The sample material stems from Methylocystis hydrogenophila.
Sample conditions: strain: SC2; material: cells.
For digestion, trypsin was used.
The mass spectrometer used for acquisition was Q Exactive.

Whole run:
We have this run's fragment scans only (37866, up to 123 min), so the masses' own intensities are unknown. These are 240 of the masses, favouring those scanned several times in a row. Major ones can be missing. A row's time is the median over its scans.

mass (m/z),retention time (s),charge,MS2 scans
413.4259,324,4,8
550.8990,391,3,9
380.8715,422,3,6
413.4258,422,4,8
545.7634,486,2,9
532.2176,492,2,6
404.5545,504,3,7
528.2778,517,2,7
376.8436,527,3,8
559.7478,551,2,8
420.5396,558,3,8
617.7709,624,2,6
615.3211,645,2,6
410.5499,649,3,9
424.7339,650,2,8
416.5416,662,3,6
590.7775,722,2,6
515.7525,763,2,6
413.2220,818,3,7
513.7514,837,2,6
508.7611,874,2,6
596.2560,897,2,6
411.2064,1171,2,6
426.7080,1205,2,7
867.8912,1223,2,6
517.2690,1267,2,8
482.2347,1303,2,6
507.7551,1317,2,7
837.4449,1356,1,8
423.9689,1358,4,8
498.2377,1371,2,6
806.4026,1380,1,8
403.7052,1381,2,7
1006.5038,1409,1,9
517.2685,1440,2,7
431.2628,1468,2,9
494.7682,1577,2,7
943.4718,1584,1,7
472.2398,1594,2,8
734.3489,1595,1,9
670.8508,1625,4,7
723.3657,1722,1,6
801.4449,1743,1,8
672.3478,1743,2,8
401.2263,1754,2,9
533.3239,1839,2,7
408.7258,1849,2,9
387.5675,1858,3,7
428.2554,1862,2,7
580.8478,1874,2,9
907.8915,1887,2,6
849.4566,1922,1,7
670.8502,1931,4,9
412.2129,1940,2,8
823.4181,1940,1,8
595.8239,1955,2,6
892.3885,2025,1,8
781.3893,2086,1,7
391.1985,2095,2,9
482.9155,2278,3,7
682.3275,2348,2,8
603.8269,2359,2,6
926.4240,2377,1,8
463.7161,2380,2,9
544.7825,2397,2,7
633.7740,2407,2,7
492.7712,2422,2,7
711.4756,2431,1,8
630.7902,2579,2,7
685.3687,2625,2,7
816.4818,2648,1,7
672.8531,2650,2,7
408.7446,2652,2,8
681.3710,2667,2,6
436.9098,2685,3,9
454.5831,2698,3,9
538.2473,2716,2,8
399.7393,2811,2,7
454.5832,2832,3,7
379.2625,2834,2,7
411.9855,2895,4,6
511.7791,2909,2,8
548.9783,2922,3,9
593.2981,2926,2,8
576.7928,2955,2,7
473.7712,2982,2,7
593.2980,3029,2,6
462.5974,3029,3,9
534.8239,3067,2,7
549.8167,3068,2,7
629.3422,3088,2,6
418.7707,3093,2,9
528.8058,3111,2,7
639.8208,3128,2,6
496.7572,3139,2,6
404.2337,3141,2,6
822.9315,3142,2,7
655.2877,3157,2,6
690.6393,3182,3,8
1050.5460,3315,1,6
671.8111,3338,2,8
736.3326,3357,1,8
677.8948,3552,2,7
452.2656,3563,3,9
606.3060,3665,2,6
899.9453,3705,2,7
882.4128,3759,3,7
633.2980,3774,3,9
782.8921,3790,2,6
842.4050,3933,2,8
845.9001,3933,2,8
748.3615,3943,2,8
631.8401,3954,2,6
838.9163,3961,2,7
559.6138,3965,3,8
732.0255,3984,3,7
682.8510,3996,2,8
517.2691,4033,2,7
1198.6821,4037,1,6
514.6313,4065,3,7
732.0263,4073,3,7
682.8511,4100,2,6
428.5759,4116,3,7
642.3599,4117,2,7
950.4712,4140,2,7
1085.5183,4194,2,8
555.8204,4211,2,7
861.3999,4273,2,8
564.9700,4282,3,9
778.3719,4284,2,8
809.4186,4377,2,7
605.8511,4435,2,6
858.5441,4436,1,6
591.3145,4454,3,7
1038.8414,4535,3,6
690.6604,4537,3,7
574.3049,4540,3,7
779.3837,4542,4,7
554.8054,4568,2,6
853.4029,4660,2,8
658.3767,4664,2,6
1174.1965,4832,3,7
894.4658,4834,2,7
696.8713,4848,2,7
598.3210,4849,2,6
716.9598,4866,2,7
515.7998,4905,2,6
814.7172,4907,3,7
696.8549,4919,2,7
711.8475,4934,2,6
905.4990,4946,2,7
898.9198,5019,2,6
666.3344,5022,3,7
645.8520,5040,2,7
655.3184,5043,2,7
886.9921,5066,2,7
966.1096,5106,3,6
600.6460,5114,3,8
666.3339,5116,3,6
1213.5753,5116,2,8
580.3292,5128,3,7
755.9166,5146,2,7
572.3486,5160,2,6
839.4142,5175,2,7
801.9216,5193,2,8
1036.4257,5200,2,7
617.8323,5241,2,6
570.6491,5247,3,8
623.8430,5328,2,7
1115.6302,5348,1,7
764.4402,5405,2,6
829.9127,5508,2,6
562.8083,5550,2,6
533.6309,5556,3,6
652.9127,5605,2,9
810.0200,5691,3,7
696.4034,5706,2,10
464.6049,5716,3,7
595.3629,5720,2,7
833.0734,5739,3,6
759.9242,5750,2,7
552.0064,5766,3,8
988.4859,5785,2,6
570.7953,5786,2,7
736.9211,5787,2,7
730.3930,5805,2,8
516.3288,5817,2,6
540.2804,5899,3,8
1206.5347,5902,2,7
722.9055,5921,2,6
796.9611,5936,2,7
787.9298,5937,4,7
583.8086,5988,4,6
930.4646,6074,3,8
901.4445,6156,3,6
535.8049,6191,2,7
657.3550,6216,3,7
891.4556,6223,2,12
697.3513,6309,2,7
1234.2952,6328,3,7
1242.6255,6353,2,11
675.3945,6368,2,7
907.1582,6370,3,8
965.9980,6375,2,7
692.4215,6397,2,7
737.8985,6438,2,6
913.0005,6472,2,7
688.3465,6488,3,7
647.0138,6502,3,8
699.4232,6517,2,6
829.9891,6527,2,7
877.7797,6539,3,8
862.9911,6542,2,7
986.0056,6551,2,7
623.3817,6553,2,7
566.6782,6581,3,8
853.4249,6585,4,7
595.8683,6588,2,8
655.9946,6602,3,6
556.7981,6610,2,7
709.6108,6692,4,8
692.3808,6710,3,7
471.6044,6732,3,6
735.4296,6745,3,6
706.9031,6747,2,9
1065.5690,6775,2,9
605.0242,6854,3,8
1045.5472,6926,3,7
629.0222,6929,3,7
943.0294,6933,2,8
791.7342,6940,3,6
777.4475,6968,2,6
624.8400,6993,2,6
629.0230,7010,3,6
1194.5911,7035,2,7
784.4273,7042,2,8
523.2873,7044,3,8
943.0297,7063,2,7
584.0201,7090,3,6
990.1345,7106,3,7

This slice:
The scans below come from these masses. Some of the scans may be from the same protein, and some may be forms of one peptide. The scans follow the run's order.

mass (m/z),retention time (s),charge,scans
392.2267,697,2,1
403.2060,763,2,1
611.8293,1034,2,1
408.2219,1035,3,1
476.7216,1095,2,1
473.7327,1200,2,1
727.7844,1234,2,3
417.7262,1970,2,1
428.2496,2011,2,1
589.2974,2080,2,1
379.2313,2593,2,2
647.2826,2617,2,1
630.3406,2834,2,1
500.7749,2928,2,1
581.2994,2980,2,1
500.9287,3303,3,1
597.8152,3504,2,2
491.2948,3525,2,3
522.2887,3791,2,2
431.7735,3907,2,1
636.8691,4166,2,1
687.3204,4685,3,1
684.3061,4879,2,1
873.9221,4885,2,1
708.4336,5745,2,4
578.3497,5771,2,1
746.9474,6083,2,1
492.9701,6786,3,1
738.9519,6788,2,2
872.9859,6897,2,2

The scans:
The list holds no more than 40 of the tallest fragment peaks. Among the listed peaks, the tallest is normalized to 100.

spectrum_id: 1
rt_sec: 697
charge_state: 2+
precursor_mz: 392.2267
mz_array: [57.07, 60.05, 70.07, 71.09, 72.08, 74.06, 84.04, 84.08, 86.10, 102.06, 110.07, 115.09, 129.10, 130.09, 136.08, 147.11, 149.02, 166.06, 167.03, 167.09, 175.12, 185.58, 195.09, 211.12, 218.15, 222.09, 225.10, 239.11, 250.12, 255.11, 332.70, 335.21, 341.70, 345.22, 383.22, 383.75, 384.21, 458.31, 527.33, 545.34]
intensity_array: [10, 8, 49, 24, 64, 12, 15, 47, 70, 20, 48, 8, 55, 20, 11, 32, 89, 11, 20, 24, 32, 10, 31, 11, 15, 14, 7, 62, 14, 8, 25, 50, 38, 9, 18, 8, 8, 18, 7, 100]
Likeliest peptide: THSIVAR - near certain, 99%
Source protein: Methylenetetrahydrofolate reductase (metF, A0ABX6ELJ8, Methylocystis rosea)
Assigned peaks:
S immonium	60.05
V immonium	72.08
a_1	74.06
L/I immonium	86.10
H immonium	110.07
y_1	175.12
a_2	211.12
internal HS	225.10
b_2	239.11
y_6-H2O 2+	332.70
y_6 2+	341.70
y_3	345.22
precursor-H2O 2+	383.22
y_4	458.31
y_5-H2O	527.33
y_5	545.34

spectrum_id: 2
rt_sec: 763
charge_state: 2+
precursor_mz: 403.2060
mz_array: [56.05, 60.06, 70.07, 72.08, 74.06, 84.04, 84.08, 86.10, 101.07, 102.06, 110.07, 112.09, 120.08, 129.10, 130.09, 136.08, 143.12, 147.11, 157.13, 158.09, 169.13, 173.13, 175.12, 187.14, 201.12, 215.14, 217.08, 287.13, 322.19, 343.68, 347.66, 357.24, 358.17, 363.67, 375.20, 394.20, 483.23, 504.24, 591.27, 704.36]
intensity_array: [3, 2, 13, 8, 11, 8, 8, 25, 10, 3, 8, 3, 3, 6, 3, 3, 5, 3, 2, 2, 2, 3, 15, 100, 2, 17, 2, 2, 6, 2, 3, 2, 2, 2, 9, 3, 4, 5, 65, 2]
Likeliest peptide: TLSEAER - near certain, 99%
Source protein: Tyrosine recombinase (LMG27198_29300, A0A9W6LST7, Methylocystis echinoides)
Assigned peaks:
a_1	74.06
E-H2O immonium	84.04
L/I immonium	86.10
E immonium	102.06
R-NH3 immonium	112.09
y_1-NH3	158.09
internal LS-CO	173.13
y_1	175.12
a_2	187.14
internal LS	201.12
b_2	215.14
internal SE	217.08
y_2-NH3	287.13
y_6-H2O 2+	343.68
y_3-NH3	358.17
y_3	375.20
precursor-H2O 2+	394.20
y_4	504.24
y_5	591.27
y_6	704.36

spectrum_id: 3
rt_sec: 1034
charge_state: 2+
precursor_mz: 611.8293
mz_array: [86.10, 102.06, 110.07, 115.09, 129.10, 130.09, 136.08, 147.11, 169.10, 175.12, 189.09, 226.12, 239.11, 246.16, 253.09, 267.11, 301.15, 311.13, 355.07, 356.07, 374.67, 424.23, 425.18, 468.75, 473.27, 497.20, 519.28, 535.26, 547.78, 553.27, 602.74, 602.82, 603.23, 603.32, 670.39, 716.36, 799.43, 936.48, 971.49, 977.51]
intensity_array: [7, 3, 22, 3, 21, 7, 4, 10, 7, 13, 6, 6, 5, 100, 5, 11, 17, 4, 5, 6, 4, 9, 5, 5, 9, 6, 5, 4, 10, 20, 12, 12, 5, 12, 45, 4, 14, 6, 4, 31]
Likeliest peptide: KGTHEPLVDAR - near certain, 99%
Source protein: Isoleucine--tRNA ligase (ileS, A0ABX6EJ98, Methylocystis rosea)
Assigned peaks:
L/I immonium	86.10
E immonium	102.06
H immonium	110.07
b_2-NH3	169.10
y_1	175.12
internal TH	239.11
y_2	246.16
internal HE	267.11
b_4	424.23
internal GTHE	425.18
y_8 2+	468.75
y_9 2+	519.28
b_5-H2O	535.26
y_10 2+	547.78
b_5	553.27
precursor-H2O 2+	602.82
precursor-NH3 2+	603.32
y_6	670.39
y_7	799.43
y_8	936.48
b_9	977.51

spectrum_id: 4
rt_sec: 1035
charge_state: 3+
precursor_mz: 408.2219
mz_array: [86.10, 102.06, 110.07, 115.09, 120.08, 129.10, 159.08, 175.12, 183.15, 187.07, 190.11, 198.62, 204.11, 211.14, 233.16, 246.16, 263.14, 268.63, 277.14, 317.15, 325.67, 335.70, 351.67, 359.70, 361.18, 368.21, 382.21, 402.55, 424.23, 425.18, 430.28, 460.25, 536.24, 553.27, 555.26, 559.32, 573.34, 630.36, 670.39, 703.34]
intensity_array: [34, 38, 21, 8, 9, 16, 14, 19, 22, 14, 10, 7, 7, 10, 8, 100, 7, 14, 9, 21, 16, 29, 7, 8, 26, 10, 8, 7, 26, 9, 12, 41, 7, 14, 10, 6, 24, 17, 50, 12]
Same neutral mass as scan 3, at another charge and at about the same time. Recurring here: scan 3's b_4, b_5, y_1, y_2 and y_6.
Likeliest peptide: KGTHEPLVDAR - near certain, 99%
Source protein: Isoleucine--tRNA ligase (ileS, A0ABX6EJ98, Methylocystis rosea)
Assigned peaks:
L/I immonium	86.10
E immonium	102.06
H immonium	110.07
internal GT	159.08
y_1	175.12
internal PL-CO	183.15
internal DA	187.07
b_4-NH3 2+	204.11
internal PL	211.14
y_2	246.16
b_5-NH3 2+	268.63
b_5 2+	277.14
b_6-NH3 2+	317.15
b_6 2+	325.67
y_6 2+	335.70
y_3	361.18
b_7 2+	382.21
precursor-NH3 3+	402.55
b_4	424.23
internal GTHE	425.18
y_4	460.25
b_5-NH3	536.24
b_5	553.27
y_5	573.34
y_6	670.39

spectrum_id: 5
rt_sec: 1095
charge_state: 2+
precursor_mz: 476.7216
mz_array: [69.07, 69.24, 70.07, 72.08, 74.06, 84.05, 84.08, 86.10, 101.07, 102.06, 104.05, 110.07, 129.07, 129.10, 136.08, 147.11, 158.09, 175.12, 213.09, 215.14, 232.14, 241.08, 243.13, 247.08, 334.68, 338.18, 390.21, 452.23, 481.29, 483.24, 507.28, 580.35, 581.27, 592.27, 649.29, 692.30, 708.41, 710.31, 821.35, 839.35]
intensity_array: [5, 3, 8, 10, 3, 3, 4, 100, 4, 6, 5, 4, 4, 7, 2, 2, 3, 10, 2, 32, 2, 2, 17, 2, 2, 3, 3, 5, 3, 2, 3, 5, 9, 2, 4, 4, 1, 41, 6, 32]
Likeliest peptide: IEEENYR - near certain, 99%
Source protein: Isoleucine--tRNA ligase (ileS, A0ABX6EJ98, Methylocystis rosea)
Assigned peaks:
E-H2O immonium	84.05
L/I immonium	86.10
E immonium	102.06
Y immonium	136.08
y_1-NH3	158.09
y_1	175.12
a_2	215.14
b_2	243.13
y_2	338.18
y_3	452.23
y_4	581.27
y_5-H2O	692.30
y_5	710.31
y_6-H2O	821.35
y_6	839.35

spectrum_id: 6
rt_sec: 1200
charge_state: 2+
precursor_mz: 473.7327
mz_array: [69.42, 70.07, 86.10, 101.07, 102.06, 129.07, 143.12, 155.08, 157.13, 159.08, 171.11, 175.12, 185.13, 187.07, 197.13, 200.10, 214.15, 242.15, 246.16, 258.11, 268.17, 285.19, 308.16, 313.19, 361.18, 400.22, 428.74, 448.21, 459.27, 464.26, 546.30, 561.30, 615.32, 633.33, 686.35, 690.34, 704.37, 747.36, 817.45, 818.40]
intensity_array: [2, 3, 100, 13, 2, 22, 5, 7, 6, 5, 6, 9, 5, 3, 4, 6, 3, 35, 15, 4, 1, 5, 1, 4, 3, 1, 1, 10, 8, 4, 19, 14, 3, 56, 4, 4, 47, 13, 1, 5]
Likeliest peptide: GAAGELSDAR - near certain, 99%
Source protein: Isoleucine--tRNA ligase (ileS, A0ABX6EJ98, Methylocystis rosea)
Assigned peaks:
L/I immonium	86.10
a_2	101.07
E immonium	102.06
b_2	129.07
internal GE-CO	159.08
y_1	175.12
internal GE	187.07
b_3	200.10
y_2	246.16
internal AGE	258.11
y_3	361.18
y_4	448.21
y_5	561.30
y_6	690.34
y_7	747.36
y_8	818.40
Probably co-isolated: AGLASSGQVR/2 at m/z 473.26, with b_3 242.15, b_4 313.19, b_5 400.22, y_4 459.27, y_5 546.30, y_6 633.33, y_7 704.37, y_8 817.45

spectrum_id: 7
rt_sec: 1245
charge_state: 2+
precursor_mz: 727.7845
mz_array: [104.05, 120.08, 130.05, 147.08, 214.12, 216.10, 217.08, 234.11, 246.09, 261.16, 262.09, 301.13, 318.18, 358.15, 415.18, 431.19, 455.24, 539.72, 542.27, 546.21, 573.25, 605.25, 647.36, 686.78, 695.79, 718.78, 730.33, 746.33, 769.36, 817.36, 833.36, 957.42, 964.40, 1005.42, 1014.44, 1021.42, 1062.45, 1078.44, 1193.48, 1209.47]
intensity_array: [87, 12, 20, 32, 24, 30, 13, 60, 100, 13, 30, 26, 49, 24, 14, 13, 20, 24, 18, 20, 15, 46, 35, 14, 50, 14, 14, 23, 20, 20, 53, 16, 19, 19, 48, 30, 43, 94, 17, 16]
Likeliest peptide: no peptide assigned

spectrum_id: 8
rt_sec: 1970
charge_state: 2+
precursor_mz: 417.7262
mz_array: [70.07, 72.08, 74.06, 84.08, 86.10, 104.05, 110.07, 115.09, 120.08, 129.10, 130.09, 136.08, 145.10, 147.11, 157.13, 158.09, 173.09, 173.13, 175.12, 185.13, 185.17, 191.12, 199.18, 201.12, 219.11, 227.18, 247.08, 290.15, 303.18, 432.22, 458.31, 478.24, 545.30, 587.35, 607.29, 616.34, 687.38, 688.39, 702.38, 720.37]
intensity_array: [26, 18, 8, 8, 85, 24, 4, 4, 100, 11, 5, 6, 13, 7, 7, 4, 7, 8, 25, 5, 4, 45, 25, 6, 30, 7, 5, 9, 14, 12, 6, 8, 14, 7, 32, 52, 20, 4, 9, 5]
Likeliest peptide: FAALEQR - near certain, 99%
Source protein: Uncharacterized protein (EHO51_16400, A0A3G8M9L8, Methylocystis rosea)
Assigned peaks:
L/I immonium	86.10
F immonium	120.08
internal AL-CO	157.13
y_1-NH3	158.09
y_1	175.12
internal AL	185.13
a_2	191.12
b_2	219.11
b_3	290.15
y_2	303.18
y_3	432.22
y_4	545.30
y_5	616.34
y_6	687.38

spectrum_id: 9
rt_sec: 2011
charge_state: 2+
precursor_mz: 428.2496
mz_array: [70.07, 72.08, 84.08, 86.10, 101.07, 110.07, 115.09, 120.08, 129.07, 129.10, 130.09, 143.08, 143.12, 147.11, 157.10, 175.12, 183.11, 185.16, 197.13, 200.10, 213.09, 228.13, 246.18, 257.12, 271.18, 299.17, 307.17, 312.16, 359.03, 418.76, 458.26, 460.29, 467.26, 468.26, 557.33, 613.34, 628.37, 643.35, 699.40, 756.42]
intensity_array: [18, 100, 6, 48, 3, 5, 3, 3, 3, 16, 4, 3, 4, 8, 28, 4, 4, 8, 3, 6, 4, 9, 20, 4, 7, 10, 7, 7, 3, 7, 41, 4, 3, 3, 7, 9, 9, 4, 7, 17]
Likeliest peptide: VGAAVPDVK - near certain, 99%
Source protein: UDP-N-acetylenolpyruvoylglucosamine reductase (murB, A0A3G8M5R2, Methylocystis rosea)
Assigned peaks:
P immonium	70.07
V immonium	72.08
K-NH3 immonium	84.08
internal GA-CO	101.07
internal AA-CO	115.09
internal GA	129.07
a_2	129.10
y_1-NH3	130.09
internal AA	143.08
y_1	147.11
b_2	157.10
internal VP	197.13
internal GAA	200.10
internal PD	213.09
b_3	228.13
y_2	246.18
a_4	271.18
b_4	299.17
internal VPD	312.16
y_4	458.26
y_5	557.33
y_6	628.37
y_7	699.40
y_8	756.42

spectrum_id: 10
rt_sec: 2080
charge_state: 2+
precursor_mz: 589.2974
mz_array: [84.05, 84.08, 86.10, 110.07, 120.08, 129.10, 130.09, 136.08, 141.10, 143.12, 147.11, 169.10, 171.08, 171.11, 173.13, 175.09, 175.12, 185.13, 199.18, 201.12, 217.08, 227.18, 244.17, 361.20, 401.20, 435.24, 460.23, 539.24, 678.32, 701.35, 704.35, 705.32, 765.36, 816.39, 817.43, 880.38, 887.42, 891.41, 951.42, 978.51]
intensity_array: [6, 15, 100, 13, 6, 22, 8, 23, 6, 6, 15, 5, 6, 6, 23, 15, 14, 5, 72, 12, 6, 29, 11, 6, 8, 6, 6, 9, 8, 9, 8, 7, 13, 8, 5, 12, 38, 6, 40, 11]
Likeliest peptide: IIADSGADIM(ox)R - near certain, 99%
Source protein: Isoleucine--tRNA ligase (ileS, A0ABX6EJ98, Methylocystis rosea)
Assigned peaks:
L/I immonium	86.10
y_1	175.12
internal IA	185.13
a_2	199.18
b_2	227.18
y_3	435.24
y_6	678.32
y_7-CH4SO	701.35
y_7	765.36
y_8-CH4SO	816.39
y_8	880.38
y_9-CH4SO	887.42
y_9	951.42

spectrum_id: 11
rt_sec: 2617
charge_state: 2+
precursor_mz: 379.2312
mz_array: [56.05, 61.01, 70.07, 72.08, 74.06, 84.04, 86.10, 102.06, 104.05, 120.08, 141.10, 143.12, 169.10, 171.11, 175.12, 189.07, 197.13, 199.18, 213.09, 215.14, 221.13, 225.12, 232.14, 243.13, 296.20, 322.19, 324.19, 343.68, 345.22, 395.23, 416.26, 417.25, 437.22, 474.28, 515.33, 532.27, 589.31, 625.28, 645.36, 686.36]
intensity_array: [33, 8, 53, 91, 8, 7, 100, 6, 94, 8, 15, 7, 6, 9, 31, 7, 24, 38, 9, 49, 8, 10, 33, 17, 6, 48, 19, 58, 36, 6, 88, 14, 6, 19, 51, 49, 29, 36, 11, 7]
Likeliest peptide: ELVALGR - near certain, 98%
Source protein: Isoleucine--tRNA ligase (ileS, A0ABX6EJ98, Methylocystis rosea)
Assigned peaks:
V immonium	72.08
E-H2O immonium	84.04
L/I immonium	86.10
a_1	102.06
internal VA-CO	143.12
internal VA	171.11
y_1	175.12
a_2	215.14
b_2-H2O	225.12
y_2	232.14
b_2	243.13
b_3-H2O	324.19
y_3	345.22
b_4-H2O	395.23
y_4	416.26
y_5	515.33

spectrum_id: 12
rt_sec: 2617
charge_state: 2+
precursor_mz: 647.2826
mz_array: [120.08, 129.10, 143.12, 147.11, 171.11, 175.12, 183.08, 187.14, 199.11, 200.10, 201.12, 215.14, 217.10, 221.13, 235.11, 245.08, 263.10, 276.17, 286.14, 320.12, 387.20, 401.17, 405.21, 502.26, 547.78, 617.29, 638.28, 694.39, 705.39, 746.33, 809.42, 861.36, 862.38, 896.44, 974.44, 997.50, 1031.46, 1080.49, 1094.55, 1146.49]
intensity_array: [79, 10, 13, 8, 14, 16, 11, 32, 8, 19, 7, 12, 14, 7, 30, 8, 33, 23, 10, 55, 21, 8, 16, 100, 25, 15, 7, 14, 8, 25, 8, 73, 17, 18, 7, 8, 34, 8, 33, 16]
Likeliest peptide: FDGLDEDPETR - near certain, 99%
Source protein: Methylenetetrahydrofolate reductase (metF, A0ABX6ELJ8, Methylocystis rosea)
Assigned peaks:
F immonium	120.08
internal GL-CO	143.12
internal GL	171.11
y_1	175.12
a_2	235.11
internal DE	245.08
b_2	263.10
y_2	276.17
internal DGL	286.14
b_3	320.12
internal DGLD	401.17
y_3	405.21
y_4	502.26
y_5	617.29
precursor-H2O 2+	638.28
y_6	746.33
y_7	861.36
y_8	974.44
y_9	1031.46
y_10	1146.49

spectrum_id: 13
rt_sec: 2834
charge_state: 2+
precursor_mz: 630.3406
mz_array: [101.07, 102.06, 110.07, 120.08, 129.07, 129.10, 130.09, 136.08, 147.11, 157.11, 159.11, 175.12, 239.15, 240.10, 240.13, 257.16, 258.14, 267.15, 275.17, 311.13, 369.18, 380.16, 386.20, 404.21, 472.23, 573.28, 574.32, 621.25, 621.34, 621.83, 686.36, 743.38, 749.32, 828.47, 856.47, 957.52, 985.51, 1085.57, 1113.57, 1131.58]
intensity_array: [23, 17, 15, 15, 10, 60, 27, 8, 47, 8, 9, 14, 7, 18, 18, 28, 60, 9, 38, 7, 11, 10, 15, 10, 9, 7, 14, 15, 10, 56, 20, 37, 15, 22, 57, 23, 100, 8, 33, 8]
Likeliest peptide: RWETIGLEQK - near certain, 99%
Source protein: Isoleucine--tRNA ligase (ileS, A0ABX6EJ98, Methylocystis rosea)
Assigned peaks:
Q immonium	101.07
E immonium	102.06
y_1-H2O	129.10
y_1-NH3	130.09
y_1	147.11
y_2-H2O	257.16
y_2-NH3	258.14
y_2	275.17
y_3-H2O	386.20
y_3	404.21
b_3	472.23
b_4	573.28
y_5	574.32
precursor-NH3 2+	621.83
b_5	686.36
b_6	743.38
a_7	828.47
b_7	856.47
a_8	957.52
b_8	985.51
a_9	1085.57
b_9	1113.57

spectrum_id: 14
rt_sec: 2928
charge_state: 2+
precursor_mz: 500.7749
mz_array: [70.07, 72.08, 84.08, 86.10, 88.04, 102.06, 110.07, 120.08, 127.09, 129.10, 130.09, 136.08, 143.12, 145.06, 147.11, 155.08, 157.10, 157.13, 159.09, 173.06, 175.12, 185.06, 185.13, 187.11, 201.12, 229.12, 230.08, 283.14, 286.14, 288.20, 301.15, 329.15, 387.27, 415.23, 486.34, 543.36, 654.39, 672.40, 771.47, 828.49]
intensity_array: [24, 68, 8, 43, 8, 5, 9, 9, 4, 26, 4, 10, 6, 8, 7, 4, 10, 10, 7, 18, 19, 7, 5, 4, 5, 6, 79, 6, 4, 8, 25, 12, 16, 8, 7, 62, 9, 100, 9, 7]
Likeliest peptide: DGGVEGVVIR - near certain, 99%
Source protein: UDP-N-acetylenolpyruvoylglucosamine reductase (murB, A0A3G8M5R2, Methylocystis rosea)
Assigned peaks:
V immonium	72.08
L/I immonium	86.10
a_1	88.04
E immonium	102.06
internal GV-CO	129.10
a_2	145.06
internal GV	157.10
b_2	173.06
y_1	175.12
internal VE-CO	201.12
internal VE	229.12
b_3	230.08
internal GVE	286.14
y_2	288.20
a_4	301.15
b_4	329.15
y_3	387.27
y_4	486.34
y_5	543.36
y_6-H2O	654.39
y_6	672.40
y_7	771.47
y_8	828.49

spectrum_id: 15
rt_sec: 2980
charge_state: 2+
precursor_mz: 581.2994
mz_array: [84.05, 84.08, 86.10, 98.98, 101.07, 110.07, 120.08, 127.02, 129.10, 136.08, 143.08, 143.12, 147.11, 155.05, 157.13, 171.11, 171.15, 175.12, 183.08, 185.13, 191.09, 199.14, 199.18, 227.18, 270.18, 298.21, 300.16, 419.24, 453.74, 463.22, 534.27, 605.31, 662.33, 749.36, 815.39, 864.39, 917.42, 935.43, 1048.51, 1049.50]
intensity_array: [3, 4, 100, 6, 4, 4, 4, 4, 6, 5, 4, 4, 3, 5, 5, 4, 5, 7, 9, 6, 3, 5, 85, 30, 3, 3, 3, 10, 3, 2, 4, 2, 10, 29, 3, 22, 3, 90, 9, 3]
Relative to scan 10, the neutral mass is about 16.00 Da lighter. Shared peaks include scan 10's b_2 and y_1. Moved by the same mass: that scan's y_3 to 419.24, y_6 to 662.33, y_7 to 749.36, y_8 to 864.39, y_9 to 935.43.
Likeliest peptide: IIADSGADIMR - near certain, 99%
Source protein: Isoleucine--tRNA ligase (ileS, A0ABX6EJ98, Methylocystis rosea)
Assigned peaks:
L/I immonium	86.10
internal IA-CO	157.13
y_1	175.12
internal IA	185.13
a_2	199.18
b_2	227.18
b_3	298.21
internal IAD	300.16
y_3	419.24
y_4	534.27
y_5	605.31
y_6	662.33
y_7	749.36
y_8	864.39
y_9-H2O	917.42
y_9	935.43
y_10	1048.51

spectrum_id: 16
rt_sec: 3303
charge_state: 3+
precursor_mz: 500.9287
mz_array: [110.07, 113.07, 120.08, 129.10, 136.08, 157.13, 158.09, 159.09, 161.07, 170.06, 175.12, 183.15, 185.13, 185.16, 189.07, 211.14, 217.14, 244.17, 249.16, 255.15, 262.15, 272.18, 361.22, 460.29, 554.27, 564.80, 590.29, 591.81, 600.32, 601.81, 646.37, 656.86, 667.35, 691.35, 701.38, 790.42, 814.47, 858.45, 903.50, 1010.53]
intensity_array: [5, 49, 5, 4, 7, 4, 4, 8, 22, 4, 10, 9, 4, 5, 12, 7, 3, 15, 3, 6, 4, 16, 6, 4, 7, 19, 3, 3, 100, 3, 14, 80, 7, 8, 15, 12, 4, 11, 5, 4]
Likeliest peptide: GMIANRPDWVVSR - near certain, 99%
Source protein: Isoleucine--tRNA ligase (ileS, A0ABX6EJ98, Methylocystis rosea)
Assigned peaks:
internal IA-CO	157.13
y_1-NH3	158.09
W immonium	159.09
a_2	161.07
y_1	175.12
internal IA	185.13
b_2	189.07
y_2	262.15
y_3	361.22
y_4	460.29
y_9 2+	564.80
y_10-NH3 2+	591.81
y_10 2+	600.32
y_5	646.37
y_11 2+	656.86
y_7	858.45

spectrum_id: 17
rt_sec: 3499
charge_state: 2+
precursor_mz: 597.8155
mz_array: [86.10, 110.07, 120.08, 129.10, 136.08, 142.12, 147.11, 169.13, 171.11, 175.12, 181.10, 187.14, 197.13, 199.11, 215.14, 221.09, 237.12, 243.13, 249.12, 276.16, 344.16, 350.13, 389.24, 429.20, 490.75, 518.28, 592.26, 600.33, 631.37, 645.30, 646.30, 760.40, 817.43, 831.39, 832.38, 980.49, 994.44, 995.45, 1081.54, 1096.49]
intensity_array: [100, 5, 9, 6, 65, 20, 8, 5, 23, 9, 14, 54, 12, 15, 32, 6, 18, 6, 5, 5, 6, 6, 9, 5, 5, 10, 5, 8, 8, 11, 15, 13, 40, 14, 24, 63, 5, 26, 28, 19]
Likeliest peptide: ITYGEIELEK - near certain, 99%
Source protein: Polymer-forming cytoskeletal protein (F7D13_05265, A0ABX6EFC6, Methylocystis rosea)
Assigned peaks:
L/I immonium	86.10
y_1-H2O	129.10
Y immonium	136.08
y_1	147.11
a_2	187.14
b_2-H2O	197.13
b_2	215.14
internal YG	221.09
internal EI	243.13
y_2	276.16
internal YGE	350.13
y_3	389.24
internal GEIE	429.20
y_8 2+	490.75
y_4	518.28
y_5	631.37
y_6	760.40
y_7	817.43
y_8	980.49
y_9	1081.54

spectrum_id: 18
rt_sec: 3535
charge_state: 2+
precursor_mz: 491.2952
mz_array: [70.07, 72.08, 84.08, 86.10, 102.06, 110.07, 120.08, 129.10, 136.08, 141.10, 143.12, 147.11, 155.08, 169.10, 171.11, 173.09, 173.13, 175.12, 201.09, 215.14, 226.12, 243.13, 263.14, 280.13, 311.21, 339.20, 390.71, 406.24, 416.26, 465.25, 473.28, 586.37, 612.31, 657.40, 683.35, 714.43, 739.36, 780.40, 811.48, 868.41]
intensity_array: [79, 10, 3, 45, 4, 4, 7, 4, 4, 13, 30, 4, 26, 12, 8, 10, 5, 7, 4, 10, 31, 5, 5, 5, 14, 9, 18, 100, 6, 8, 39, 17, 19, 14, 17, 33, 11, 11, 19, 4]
Likeliest peptide: GIPGAIGGALR - near certain, 99%
Source protein: UDP-N-acetylenolpyruvoylglucosamine reductase (murB, A0A3G8M5R2, Methylocystis rosea)
Assigned peaks:
P immonium	70.07
L/I immonium	86.10
a_2	143.12
internal PG	155.08
b_2	171.11
y_1	175.12
internal PGA	226.12
internal IPGA	339.20
y_9 2+	406.24
y_4	416.26
y_5	473.28
y_6	586.37
y_7	657.40
y_8	714.43
y_9	811.48

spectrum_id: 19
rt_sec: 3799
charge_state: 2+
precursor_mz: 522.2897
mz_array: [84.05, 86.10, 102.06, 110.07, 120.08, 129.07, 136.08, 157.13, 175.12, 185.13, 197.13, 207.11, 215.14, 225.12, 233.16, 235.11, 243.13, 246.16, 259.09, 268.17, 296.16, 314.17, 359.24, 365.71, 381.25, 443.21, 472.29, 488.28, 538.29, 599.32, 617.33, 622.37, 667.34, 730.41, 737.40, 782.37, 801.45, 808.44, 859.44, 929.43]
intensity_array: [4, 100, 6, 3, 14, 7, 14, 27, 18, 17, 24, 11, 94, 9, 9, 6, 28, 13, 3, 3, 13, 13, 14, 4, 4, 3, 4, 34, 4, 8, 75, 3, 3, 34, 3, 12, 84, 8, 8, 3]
Likeliest peptide: EIALEEIAR - near certain, 99%
Source protein: Isoleucine--tRNA ligase (ileS, A0ABX6EJ98, Methylocystis rosea)
Assigned peaks:
E-H2O immonium	84.05
L/I immonium	86.10
a_1	102.06
internal IA-CO	157.13
y_1	175.12
internal IA	185.13
a_2	215.14
b_2-H2O	225.12
b_2	243.13
y_2	246.16
internal EE	259.09
b_3-H2O	296.16
b_3	314.17
y_3	359.24
y_6 2+	365.71
internal ALEE	443.21
y_4	488.28
b_5-H2O	538.29
y_5-H2O	599.32
y_5	617.33
y_6	730.41
y_7	801.45

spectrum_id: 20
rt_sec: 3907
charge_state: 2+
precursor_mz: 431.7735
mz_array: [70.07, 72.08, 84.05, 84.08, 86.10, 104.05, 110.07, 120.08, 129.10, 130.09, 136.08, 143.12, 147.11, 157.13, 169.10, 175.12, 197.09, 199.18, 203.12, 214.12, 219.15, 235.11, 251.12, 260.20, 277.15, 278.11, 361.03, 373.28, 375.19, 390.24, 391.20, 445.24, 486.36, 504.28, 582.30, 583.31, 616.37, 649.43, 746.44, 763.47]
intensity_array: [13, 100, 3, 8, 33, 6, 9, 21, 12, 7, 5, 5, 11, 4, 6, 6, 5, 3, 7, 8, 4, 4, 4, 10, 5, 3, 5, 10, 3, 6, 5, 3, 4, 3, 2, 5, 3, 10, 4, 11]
Likeliest peptide: VNYLLLK - near certain, 99%
Source protein: DUF3422 family protein (EHO51_02490, A0A3G8M438, Methylocystis rosea)
Assigned peaks:
V immonium	72.08
K-NH3 immonium	84.08
L/I immonium	86.10
y_1-H2O	129.10
y_1-NH3	130.09
Y immonium	136.08
y_1	147.11
b_2-NH3	197.09
b_2	214.12
y_2	260.20
internal YL	277.15
internal NY	278.11
y_3	373.28
internal YLL	390.24
internal NYL	391.20
y_4	486.36
internal NYLL	504.28
y_5	649.43
y_6-NH3	746.44
y_6	763.47

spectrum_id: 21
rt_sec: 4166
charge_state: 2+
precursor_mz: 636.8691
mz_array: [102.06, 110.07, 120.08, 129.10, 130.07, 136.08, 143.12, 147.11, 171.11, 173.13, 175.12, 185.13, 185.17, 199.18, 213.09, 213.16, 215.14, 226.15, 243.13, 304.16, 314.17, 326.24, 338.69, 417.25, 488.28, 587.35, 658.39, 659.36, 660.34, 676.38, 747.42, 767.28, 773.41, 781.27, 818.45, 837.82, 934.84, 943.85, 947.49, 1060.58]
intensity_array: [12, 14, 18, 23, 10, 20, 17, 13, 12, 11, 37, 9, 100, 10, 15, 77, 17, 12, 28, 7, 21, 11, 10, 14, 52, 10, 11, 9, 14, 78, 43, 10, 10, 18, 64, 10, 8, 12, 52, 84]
Likeliest peptide: VILEAAPQYLR - near certain, 99%
Source protein: Acriflavine resistance protein B (LMG27198_06410, A0A9W6GRF5, Methylocystis echinoides)
Assigned peaks:
E immonium	102.06
Y immonium	136.08
y_1	175.12
a_2	185.17
b_2	213.16
internal LE-CO	215.14
internal LE	243.13
internal LEA	314.17
b_3	326.24
y_5 2+	338.69
y_5-NH3	659.36
y_5	676.38
y_6	747.42
y_7	818.45
y_8	947.49
y_9	1060.58

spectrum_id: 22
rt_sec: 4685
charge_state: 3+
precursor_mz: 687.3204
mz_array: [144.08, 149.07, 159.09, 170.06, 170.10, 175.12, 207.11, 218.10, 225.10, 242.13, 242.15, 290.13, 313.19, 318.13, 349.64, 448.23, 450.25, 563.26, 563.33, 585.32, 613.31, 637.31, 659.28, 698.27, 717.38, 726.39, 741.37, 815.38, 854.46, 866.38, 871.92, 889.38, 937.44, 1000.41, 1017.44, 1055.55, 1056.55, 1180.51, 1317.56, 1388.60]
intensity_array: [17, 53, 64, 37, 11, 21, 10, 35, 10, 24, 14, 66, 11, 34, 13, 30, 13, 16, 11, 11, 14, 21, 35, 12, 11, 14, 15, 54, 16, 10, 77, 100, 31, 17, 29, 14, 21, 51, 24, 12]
Likeliest peptide: WMIGALAHYQPNDDAAMR - near certain, 99%
Source protein: Isoleucine--tRNA ligase (ileS, A0ABX6EJ98, Methylocystis rosea)
Assigned peaks:
W immonium	159.09
y_1	175.12
internal IGA	242.15
a_2	290.13
internal GALA	313.19
b_2	318.13
y_4	448.23
y_5	563.26
y_11 2+	659.28
y_15 2+	815.38
y_16 2+	871.92
y_8	889.38
y_17 2+	937.44
y_9-NH3	1000.41
y_9	1017.44
y_10	1180.51
y_11	1317.56
y_12	1388.60

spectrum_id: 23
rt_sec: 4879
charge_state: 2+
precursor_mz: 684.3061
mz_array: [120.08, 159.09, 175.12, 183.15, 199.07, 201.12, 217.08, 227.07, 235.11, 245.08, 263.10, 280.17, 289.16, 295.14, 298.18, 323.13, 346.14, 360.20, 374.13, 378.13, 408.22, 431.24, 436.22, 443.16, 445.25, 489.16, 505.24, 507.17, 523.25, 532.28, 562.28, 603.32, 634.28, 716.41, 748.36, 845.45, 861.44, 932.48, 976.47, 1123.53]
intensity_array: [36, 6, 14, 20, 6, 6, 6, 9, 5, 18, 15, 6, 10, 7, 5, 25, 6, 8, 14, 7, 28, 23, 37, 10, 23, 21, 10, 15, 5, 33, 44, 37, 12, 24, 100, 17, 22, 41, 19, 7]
Likeliest peptide: EDFDIWMANAR - near certain, 99%
Source protein: Isoleucine--tRNA ligase (ileS, A0ABX6EJ98, Methylocystis rosea)
Assigned peaks:
F immonium	120.08
W immonium	159.09
y_1	175.12
a_2	217.08
b_2-H2O	227.07
internal DF-CO	235.11
b_2	245.08
internal DF	263.10
y_3	360.20
b_3-H2O	374.13
internal DFD	378.13
y_4	431.24
b_4-H2O	489.16
b_4	507.17
y_5	562.28
y_6	748.36
y_7	861.44
y_8	976.47
y_9	1123.53

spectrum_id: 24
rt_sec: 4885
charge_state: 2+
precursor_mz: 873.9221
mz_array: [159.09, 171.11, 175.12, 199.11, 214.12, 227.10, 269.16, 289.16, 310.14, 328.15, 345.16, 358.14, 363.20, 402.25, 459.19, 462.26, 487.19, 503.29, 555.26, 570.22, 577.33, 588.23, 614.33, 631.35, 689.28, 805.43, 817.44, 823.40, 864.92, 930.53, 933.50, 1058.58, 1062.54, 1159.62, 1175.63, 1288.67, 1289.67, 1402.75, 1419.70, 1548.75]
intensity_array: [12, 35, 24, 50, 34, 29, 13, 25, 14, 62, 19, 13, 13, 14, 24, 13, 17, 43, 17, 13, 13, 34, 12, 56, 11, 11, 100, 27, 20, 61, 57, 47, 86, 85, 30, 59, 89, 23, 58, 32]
Likeliest peptide: TPEMETQLWQTINR - very likely, 90%
Source protein: Methylenetetrahydrofolate reductase (metF, A0ABX6ELJ8, Methylocystis rosea)
Assigned peaks:
W immonium	159.09
a_2	171.11
y_1	175.12
b_2	199.11
internal PE	227.10
y_2	289.16
b_3-H2O	310.14
b_3	328.15
internal PEM	358.14
y_3	402.25
b_4	459.19
internal PEME	487.19
y_4	503.29
b_5-H2O	570.22
b_5	588.23
y_5-NH3	614.33
y_5	631.35
b_6	689.28
y_6	817.44
y_13 2+	823.40
precursor-H2O 2+	864.92
y_8	1058.58
y_9	1159.62
y_10	1288.67
y_11	1419.70
y_12	1548.75
Probably co-isolated: AAAMLNIEGAEVTITSR/2 at m/z 873.96, with b_3 214.12, b_4 345.16, y_3 363.20, y_5 577.33, y_9 933.50, y_10 1062.54, y_11 1175.63, y_12 1289.67, y_13 1402.75

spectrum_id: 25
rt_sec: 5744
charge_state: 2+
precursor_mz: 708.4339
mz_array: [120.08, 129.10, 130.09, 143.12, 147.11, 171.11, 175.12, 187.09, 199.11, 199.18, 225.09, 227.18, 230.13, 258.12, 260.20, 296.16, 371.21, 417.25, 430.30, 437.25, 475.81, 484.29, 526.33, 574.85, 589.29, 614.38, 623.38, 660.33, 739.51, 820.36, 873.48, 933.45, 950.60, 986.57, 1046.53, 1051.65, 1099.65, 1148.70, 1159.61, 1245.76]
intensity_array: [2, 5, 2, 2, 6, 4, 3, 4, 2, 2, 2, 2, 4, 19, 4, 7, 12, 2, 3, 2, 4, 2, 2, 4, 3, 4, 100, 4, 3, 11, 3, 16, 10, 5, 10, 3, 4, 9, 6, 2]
Likeliest peptide: no peptide assigned

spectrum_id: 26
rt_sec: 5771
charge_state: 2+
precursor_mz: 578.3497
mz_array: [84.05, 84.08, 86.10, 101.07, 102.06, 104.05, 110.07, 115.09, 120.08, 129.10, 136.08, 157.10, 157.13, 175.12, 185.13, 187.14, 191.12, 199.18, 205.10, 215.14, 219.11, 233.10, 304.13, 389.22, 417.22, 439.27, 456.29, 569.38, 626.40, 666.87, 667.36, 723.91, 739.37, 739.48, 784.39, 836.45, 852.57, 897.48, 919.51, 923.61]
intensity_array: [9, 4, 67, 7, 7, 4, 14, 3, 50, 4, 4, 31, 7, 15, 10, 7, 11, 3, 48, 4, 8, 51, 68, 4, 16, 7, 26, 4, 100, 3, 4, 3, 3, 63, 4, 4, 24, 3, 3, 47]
Likeliest peptide: TMALLGLPLAR - near certain, 99%
Source protein: DUF3422 family protein (EHO51_02490, A0A3G8M438, Methylocystis rosea)
Assigned peaks:
L/I immonium	86.10
M immonium	104.05
internal AL-CO	157.13
y_1	175.12
internal AL	185.13
a_2	205.10
b_2	233.10
b_3	304.13
a_4	389.22
b_4	417.22
y_4-NH3	439.27
y_4	456.29
y_5	569.38
y_6	626.40
y_7	739.48
y_8	852.57
y_9	923.61

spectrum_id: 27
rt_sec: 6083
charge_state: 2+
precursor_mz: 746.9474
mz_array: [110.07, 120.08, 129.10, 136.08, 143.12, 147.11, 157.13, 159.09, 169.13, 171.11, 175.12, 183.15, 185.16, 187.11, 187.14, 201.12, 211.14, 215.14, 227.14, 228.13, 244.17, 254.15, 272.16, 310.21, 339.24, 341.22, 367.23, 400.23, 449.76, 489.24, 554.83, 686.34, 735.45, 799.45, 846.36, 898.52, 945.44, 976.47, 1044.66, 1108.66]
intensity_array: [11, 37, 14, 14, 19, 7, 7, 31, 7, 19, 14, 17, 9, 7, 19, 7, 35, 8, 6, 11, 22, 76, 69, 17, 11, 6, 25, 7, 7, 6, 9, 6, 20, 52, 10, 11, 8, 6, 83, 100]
Likeliest peptide: GITIPIVPGIM(ox)PIR - near certain, 98%
Source protein: Methylenetetrahydrofolate reductase (metF, A0ABX6ELJ8, Methylocystis rosea)
Assigned peaks:
a_2	143.12
b_2	171.11
y_1	175.12
internal IP-CO	183.15
internal IT-CO	187.14
internal IP	211.14
internal IT	215.14
a_3	244.17
b_3-H2O	254.15
b_3	272.16
internal PIV	310.21
b_4-H2O	367.23
y_7 2+	400.23
y_8 2+	449.76
y_10 2+	554.83
y_7-CH4SO	735.45
y_7	799.45
y_8	898.52
y_10-CH4SO	1044.66
b_11	1108.66

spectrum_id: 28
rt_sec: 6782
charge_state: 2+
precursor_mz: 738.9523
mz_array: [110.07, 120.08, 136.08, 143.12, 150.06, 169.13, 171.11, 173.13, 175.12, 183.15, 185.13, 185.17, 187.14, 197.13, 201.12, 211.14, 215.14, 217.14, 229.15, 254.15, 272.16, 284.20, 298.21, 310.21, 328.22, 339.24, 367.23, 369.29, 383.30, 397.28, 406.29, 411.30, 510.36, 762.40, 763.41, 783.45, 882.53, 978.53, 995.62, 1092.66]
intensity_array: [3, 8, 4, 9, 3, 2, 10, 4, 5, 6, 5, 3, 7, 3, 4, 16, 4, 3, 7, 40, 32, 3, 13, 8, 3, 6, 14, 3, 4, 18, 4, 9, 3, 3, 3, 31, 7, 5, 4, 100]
Relative to scan 27, the neutral mass is about 15.99 Da lighter. Shared peaks include scan 27's b_2, b_3 and y_1. Shifted by that mass: that scan's b_11 to 1092.66, y_7 to 783.45, y_8 to 882.53.
Likeliest peptide: GITIPIVPGIMPIR - near certain, 99%
Source protein: Methylenetetrahydrofolate reductase (metF, A0ABX6ELJ8, Methylocystis rosea)
Assigned peaks:
a_2	143.12
internal VP-CO	169.13
b_2	171.11
y_1	175.12
internal IP-CO	183.15
internal IT-CO	187.14
internal VP	197.13
internal IP	211.14
internal IT	215.14
b_3-H2O	254.15
b_3	272.16
internal PIV	310.21
internal ITI	328.22
b_4-H2O	367.23
y_7	783.45
y_8	882.53
y_9	995.62
b_11	1092.66

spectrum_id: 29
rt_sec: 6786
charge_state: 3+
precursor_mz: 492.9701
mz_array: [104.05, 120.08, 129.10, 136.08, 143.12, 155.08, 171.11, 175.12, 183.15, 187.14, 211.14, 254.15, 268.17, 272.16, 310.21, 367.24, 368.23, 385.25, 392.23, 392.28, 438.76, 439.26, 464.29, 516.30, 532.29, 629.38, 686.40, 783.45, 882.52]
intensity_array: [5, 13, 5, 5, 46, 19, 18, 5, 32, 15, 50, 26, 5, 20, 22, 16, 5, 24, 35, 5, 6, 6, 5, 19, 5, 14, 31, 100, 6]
The same neutral mass as scan 28, at another charge and at about the same time. Shared peaks include that scan's b_2, b_3, y_1, y_7 and y_8.
Likeliest peptide: GITIPIVPGIMPIR - near certain, 99%
Source protein: Methylenetetrahydrofolate reductase (metF, A0ABX6ELJ8, Methylocystis rosea)
Assigned peaks:
M immonium	104.05
a_2	143.12
internal PG	155.08
b_2	171.11
y_1	175.12
internal IP-CO	183.15
internal IP	211.14
b_3-H2O	254.15
internal PGI	268.17
b_3	272.16
internal PIV	310.21
b_4-H2O	367.24
y_3-NH3	368.23
y_3	385.25
y_7 2+	392.23
b_5-H2O	464.29
y_4	516.30
y_5	629.38
y_6	686.40
y_7	783.45
y_8	882.52

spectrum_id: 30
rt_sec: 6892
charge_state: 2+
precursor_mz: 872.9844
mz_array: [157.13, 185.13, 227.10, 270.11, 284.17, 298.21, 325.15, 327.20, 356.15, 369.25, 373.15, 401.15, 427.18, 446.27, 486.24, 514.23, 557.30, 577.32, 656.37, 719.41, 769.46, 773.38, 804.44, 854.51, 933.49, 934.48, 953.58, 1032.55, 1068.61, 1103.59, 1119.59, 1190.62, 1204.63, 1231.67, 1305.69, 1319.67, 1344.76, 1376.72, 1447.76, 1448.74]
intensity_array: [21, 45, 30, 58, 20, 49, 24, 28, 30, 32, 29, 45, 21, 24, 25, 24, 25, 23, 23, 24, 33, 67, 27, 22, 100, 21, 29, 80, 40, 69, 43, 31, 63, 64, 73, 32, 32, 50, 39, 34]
Likeliest peptide: ALIAATTAVEQVMSLAR - near certain, 99%
Source protein: Methylenetetrahydrofolate reductase (metF, A0ABX6ELJ8, Methylocystis rosea)
Assigned peaks:
a_2	157.13
b_2	185.13
b_3	298.21
b_4	369.25
y_4	446.27
y_5	577.32
y_7	804.44
y_8	933.49
y_9	1032.55
y_10	1103.59
y_11	1204.63
y_12	1305.69
y_13	1376.72
y_14	1447.76

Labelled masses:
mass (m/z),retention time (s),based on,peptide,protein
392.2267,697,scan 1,THSIVAR,metF
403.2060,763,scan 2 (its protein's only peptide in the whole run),TLSEAER,Tyrosine recombinase (A0A9W6LST7) (rests on one peptide)
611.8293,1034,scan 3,KGTHEPLVDAR,ileS
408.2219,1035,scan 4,KGTHEPLVDAR,ileS
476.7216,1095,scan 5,IEEENYR,ileS
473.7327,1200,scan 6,GAAGELSDAR,ileS
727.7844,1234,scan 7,unknown,-
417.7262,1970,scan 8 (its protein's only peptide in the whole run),FAALEQR,Uncharacterized protein (A0A3G8M9L8) (rests on one peptide)
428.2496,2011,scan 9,VGAAVPDVK,murB
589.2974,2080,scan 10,IIADSGADIM(ox)R,ileS
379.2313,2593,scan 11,ELVALGR,ileS
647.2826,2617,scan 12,FDGLDEDPETR,metF
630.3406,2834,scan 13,RWETIGLEQK,ileS
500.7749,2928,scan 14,DGGVEGVVIR,murB
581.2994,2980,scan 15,IIADSGADIMR,ileS
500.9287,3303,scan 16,GMIANRPDWVVSR,ileS
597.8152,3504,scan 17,ITYGEIELEK,Polymer-forming cytoskeletal protein (A0ABX6EFC6)
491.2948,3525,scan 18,GIPGAIGGALR,murB
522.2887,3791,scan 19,EIALEEIAR,ileS
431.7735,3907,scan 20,VNYLLLK,DUF3422 family protein (A0A3G8M438)
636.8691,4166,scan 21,VILEAAPQYLR,Acriflavine resistance protein B (A0A9W6GRF5)
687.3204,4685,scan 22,WMIGALAHYQPNDDAAMR,ileS
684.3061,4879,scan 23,EDFDIWMANAR,ileS
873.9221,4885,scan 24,TPEMETQLWQTINR,metF
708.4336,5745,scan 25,unknown,-
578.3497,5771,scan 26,TMALLGLPLAR,DUF3422 family protein (A0A3G8M438)
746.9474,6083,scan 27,GITIPIVPGIM(ox)PIR,metF
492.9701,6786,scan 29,GITIPIVPGIMPIR,metF
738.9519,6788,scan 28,GITIPIVPGIMPIR,metF
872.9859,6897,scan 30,ALIAATTAVEQVMSLAR,metF

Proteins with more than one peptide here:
- Scans 1, 12, 24, 27, 28, 29 and 30: 5 peptides of Methylenetetrahydrofolate reductase (metF, A0ABX6ELJ8, Methylocystis rosea). These scans cover residues 25-38, 61-67, 200-213 and 237-264 of its 299 residues.
- Scans 3, 4, 5, 6, 10, 11, 13, 15, 16, 19, 22 and 23: 10 peptides of Isoleucine--tRNA ligase (ileS, A0ABX6EJ98, Methylocystis rosea). These scans cover residues 38-47, 113-119, 234-243, 362-372, 523-531, 545-557, 571-581, 720-730, 765-782 and 1028-1034 of its 1040 residues.
- Scans 9, 14 and 18: 3 peptides of UDP-N-acetylenolpyruvoylglucosamine reductase (murB, A0A3G8M5R2, Methylocystis rosea). These scans cover residues 77-86, 105-113 and 131-141 of its 306 residues.
- Scans 20 and 26: 2 peptides of DUF3422 family protein (EHO51_02490, A0A3G8M438, Methylocystis rosea). These scans cover residues 207-217 and 245-251 of its 439 residues.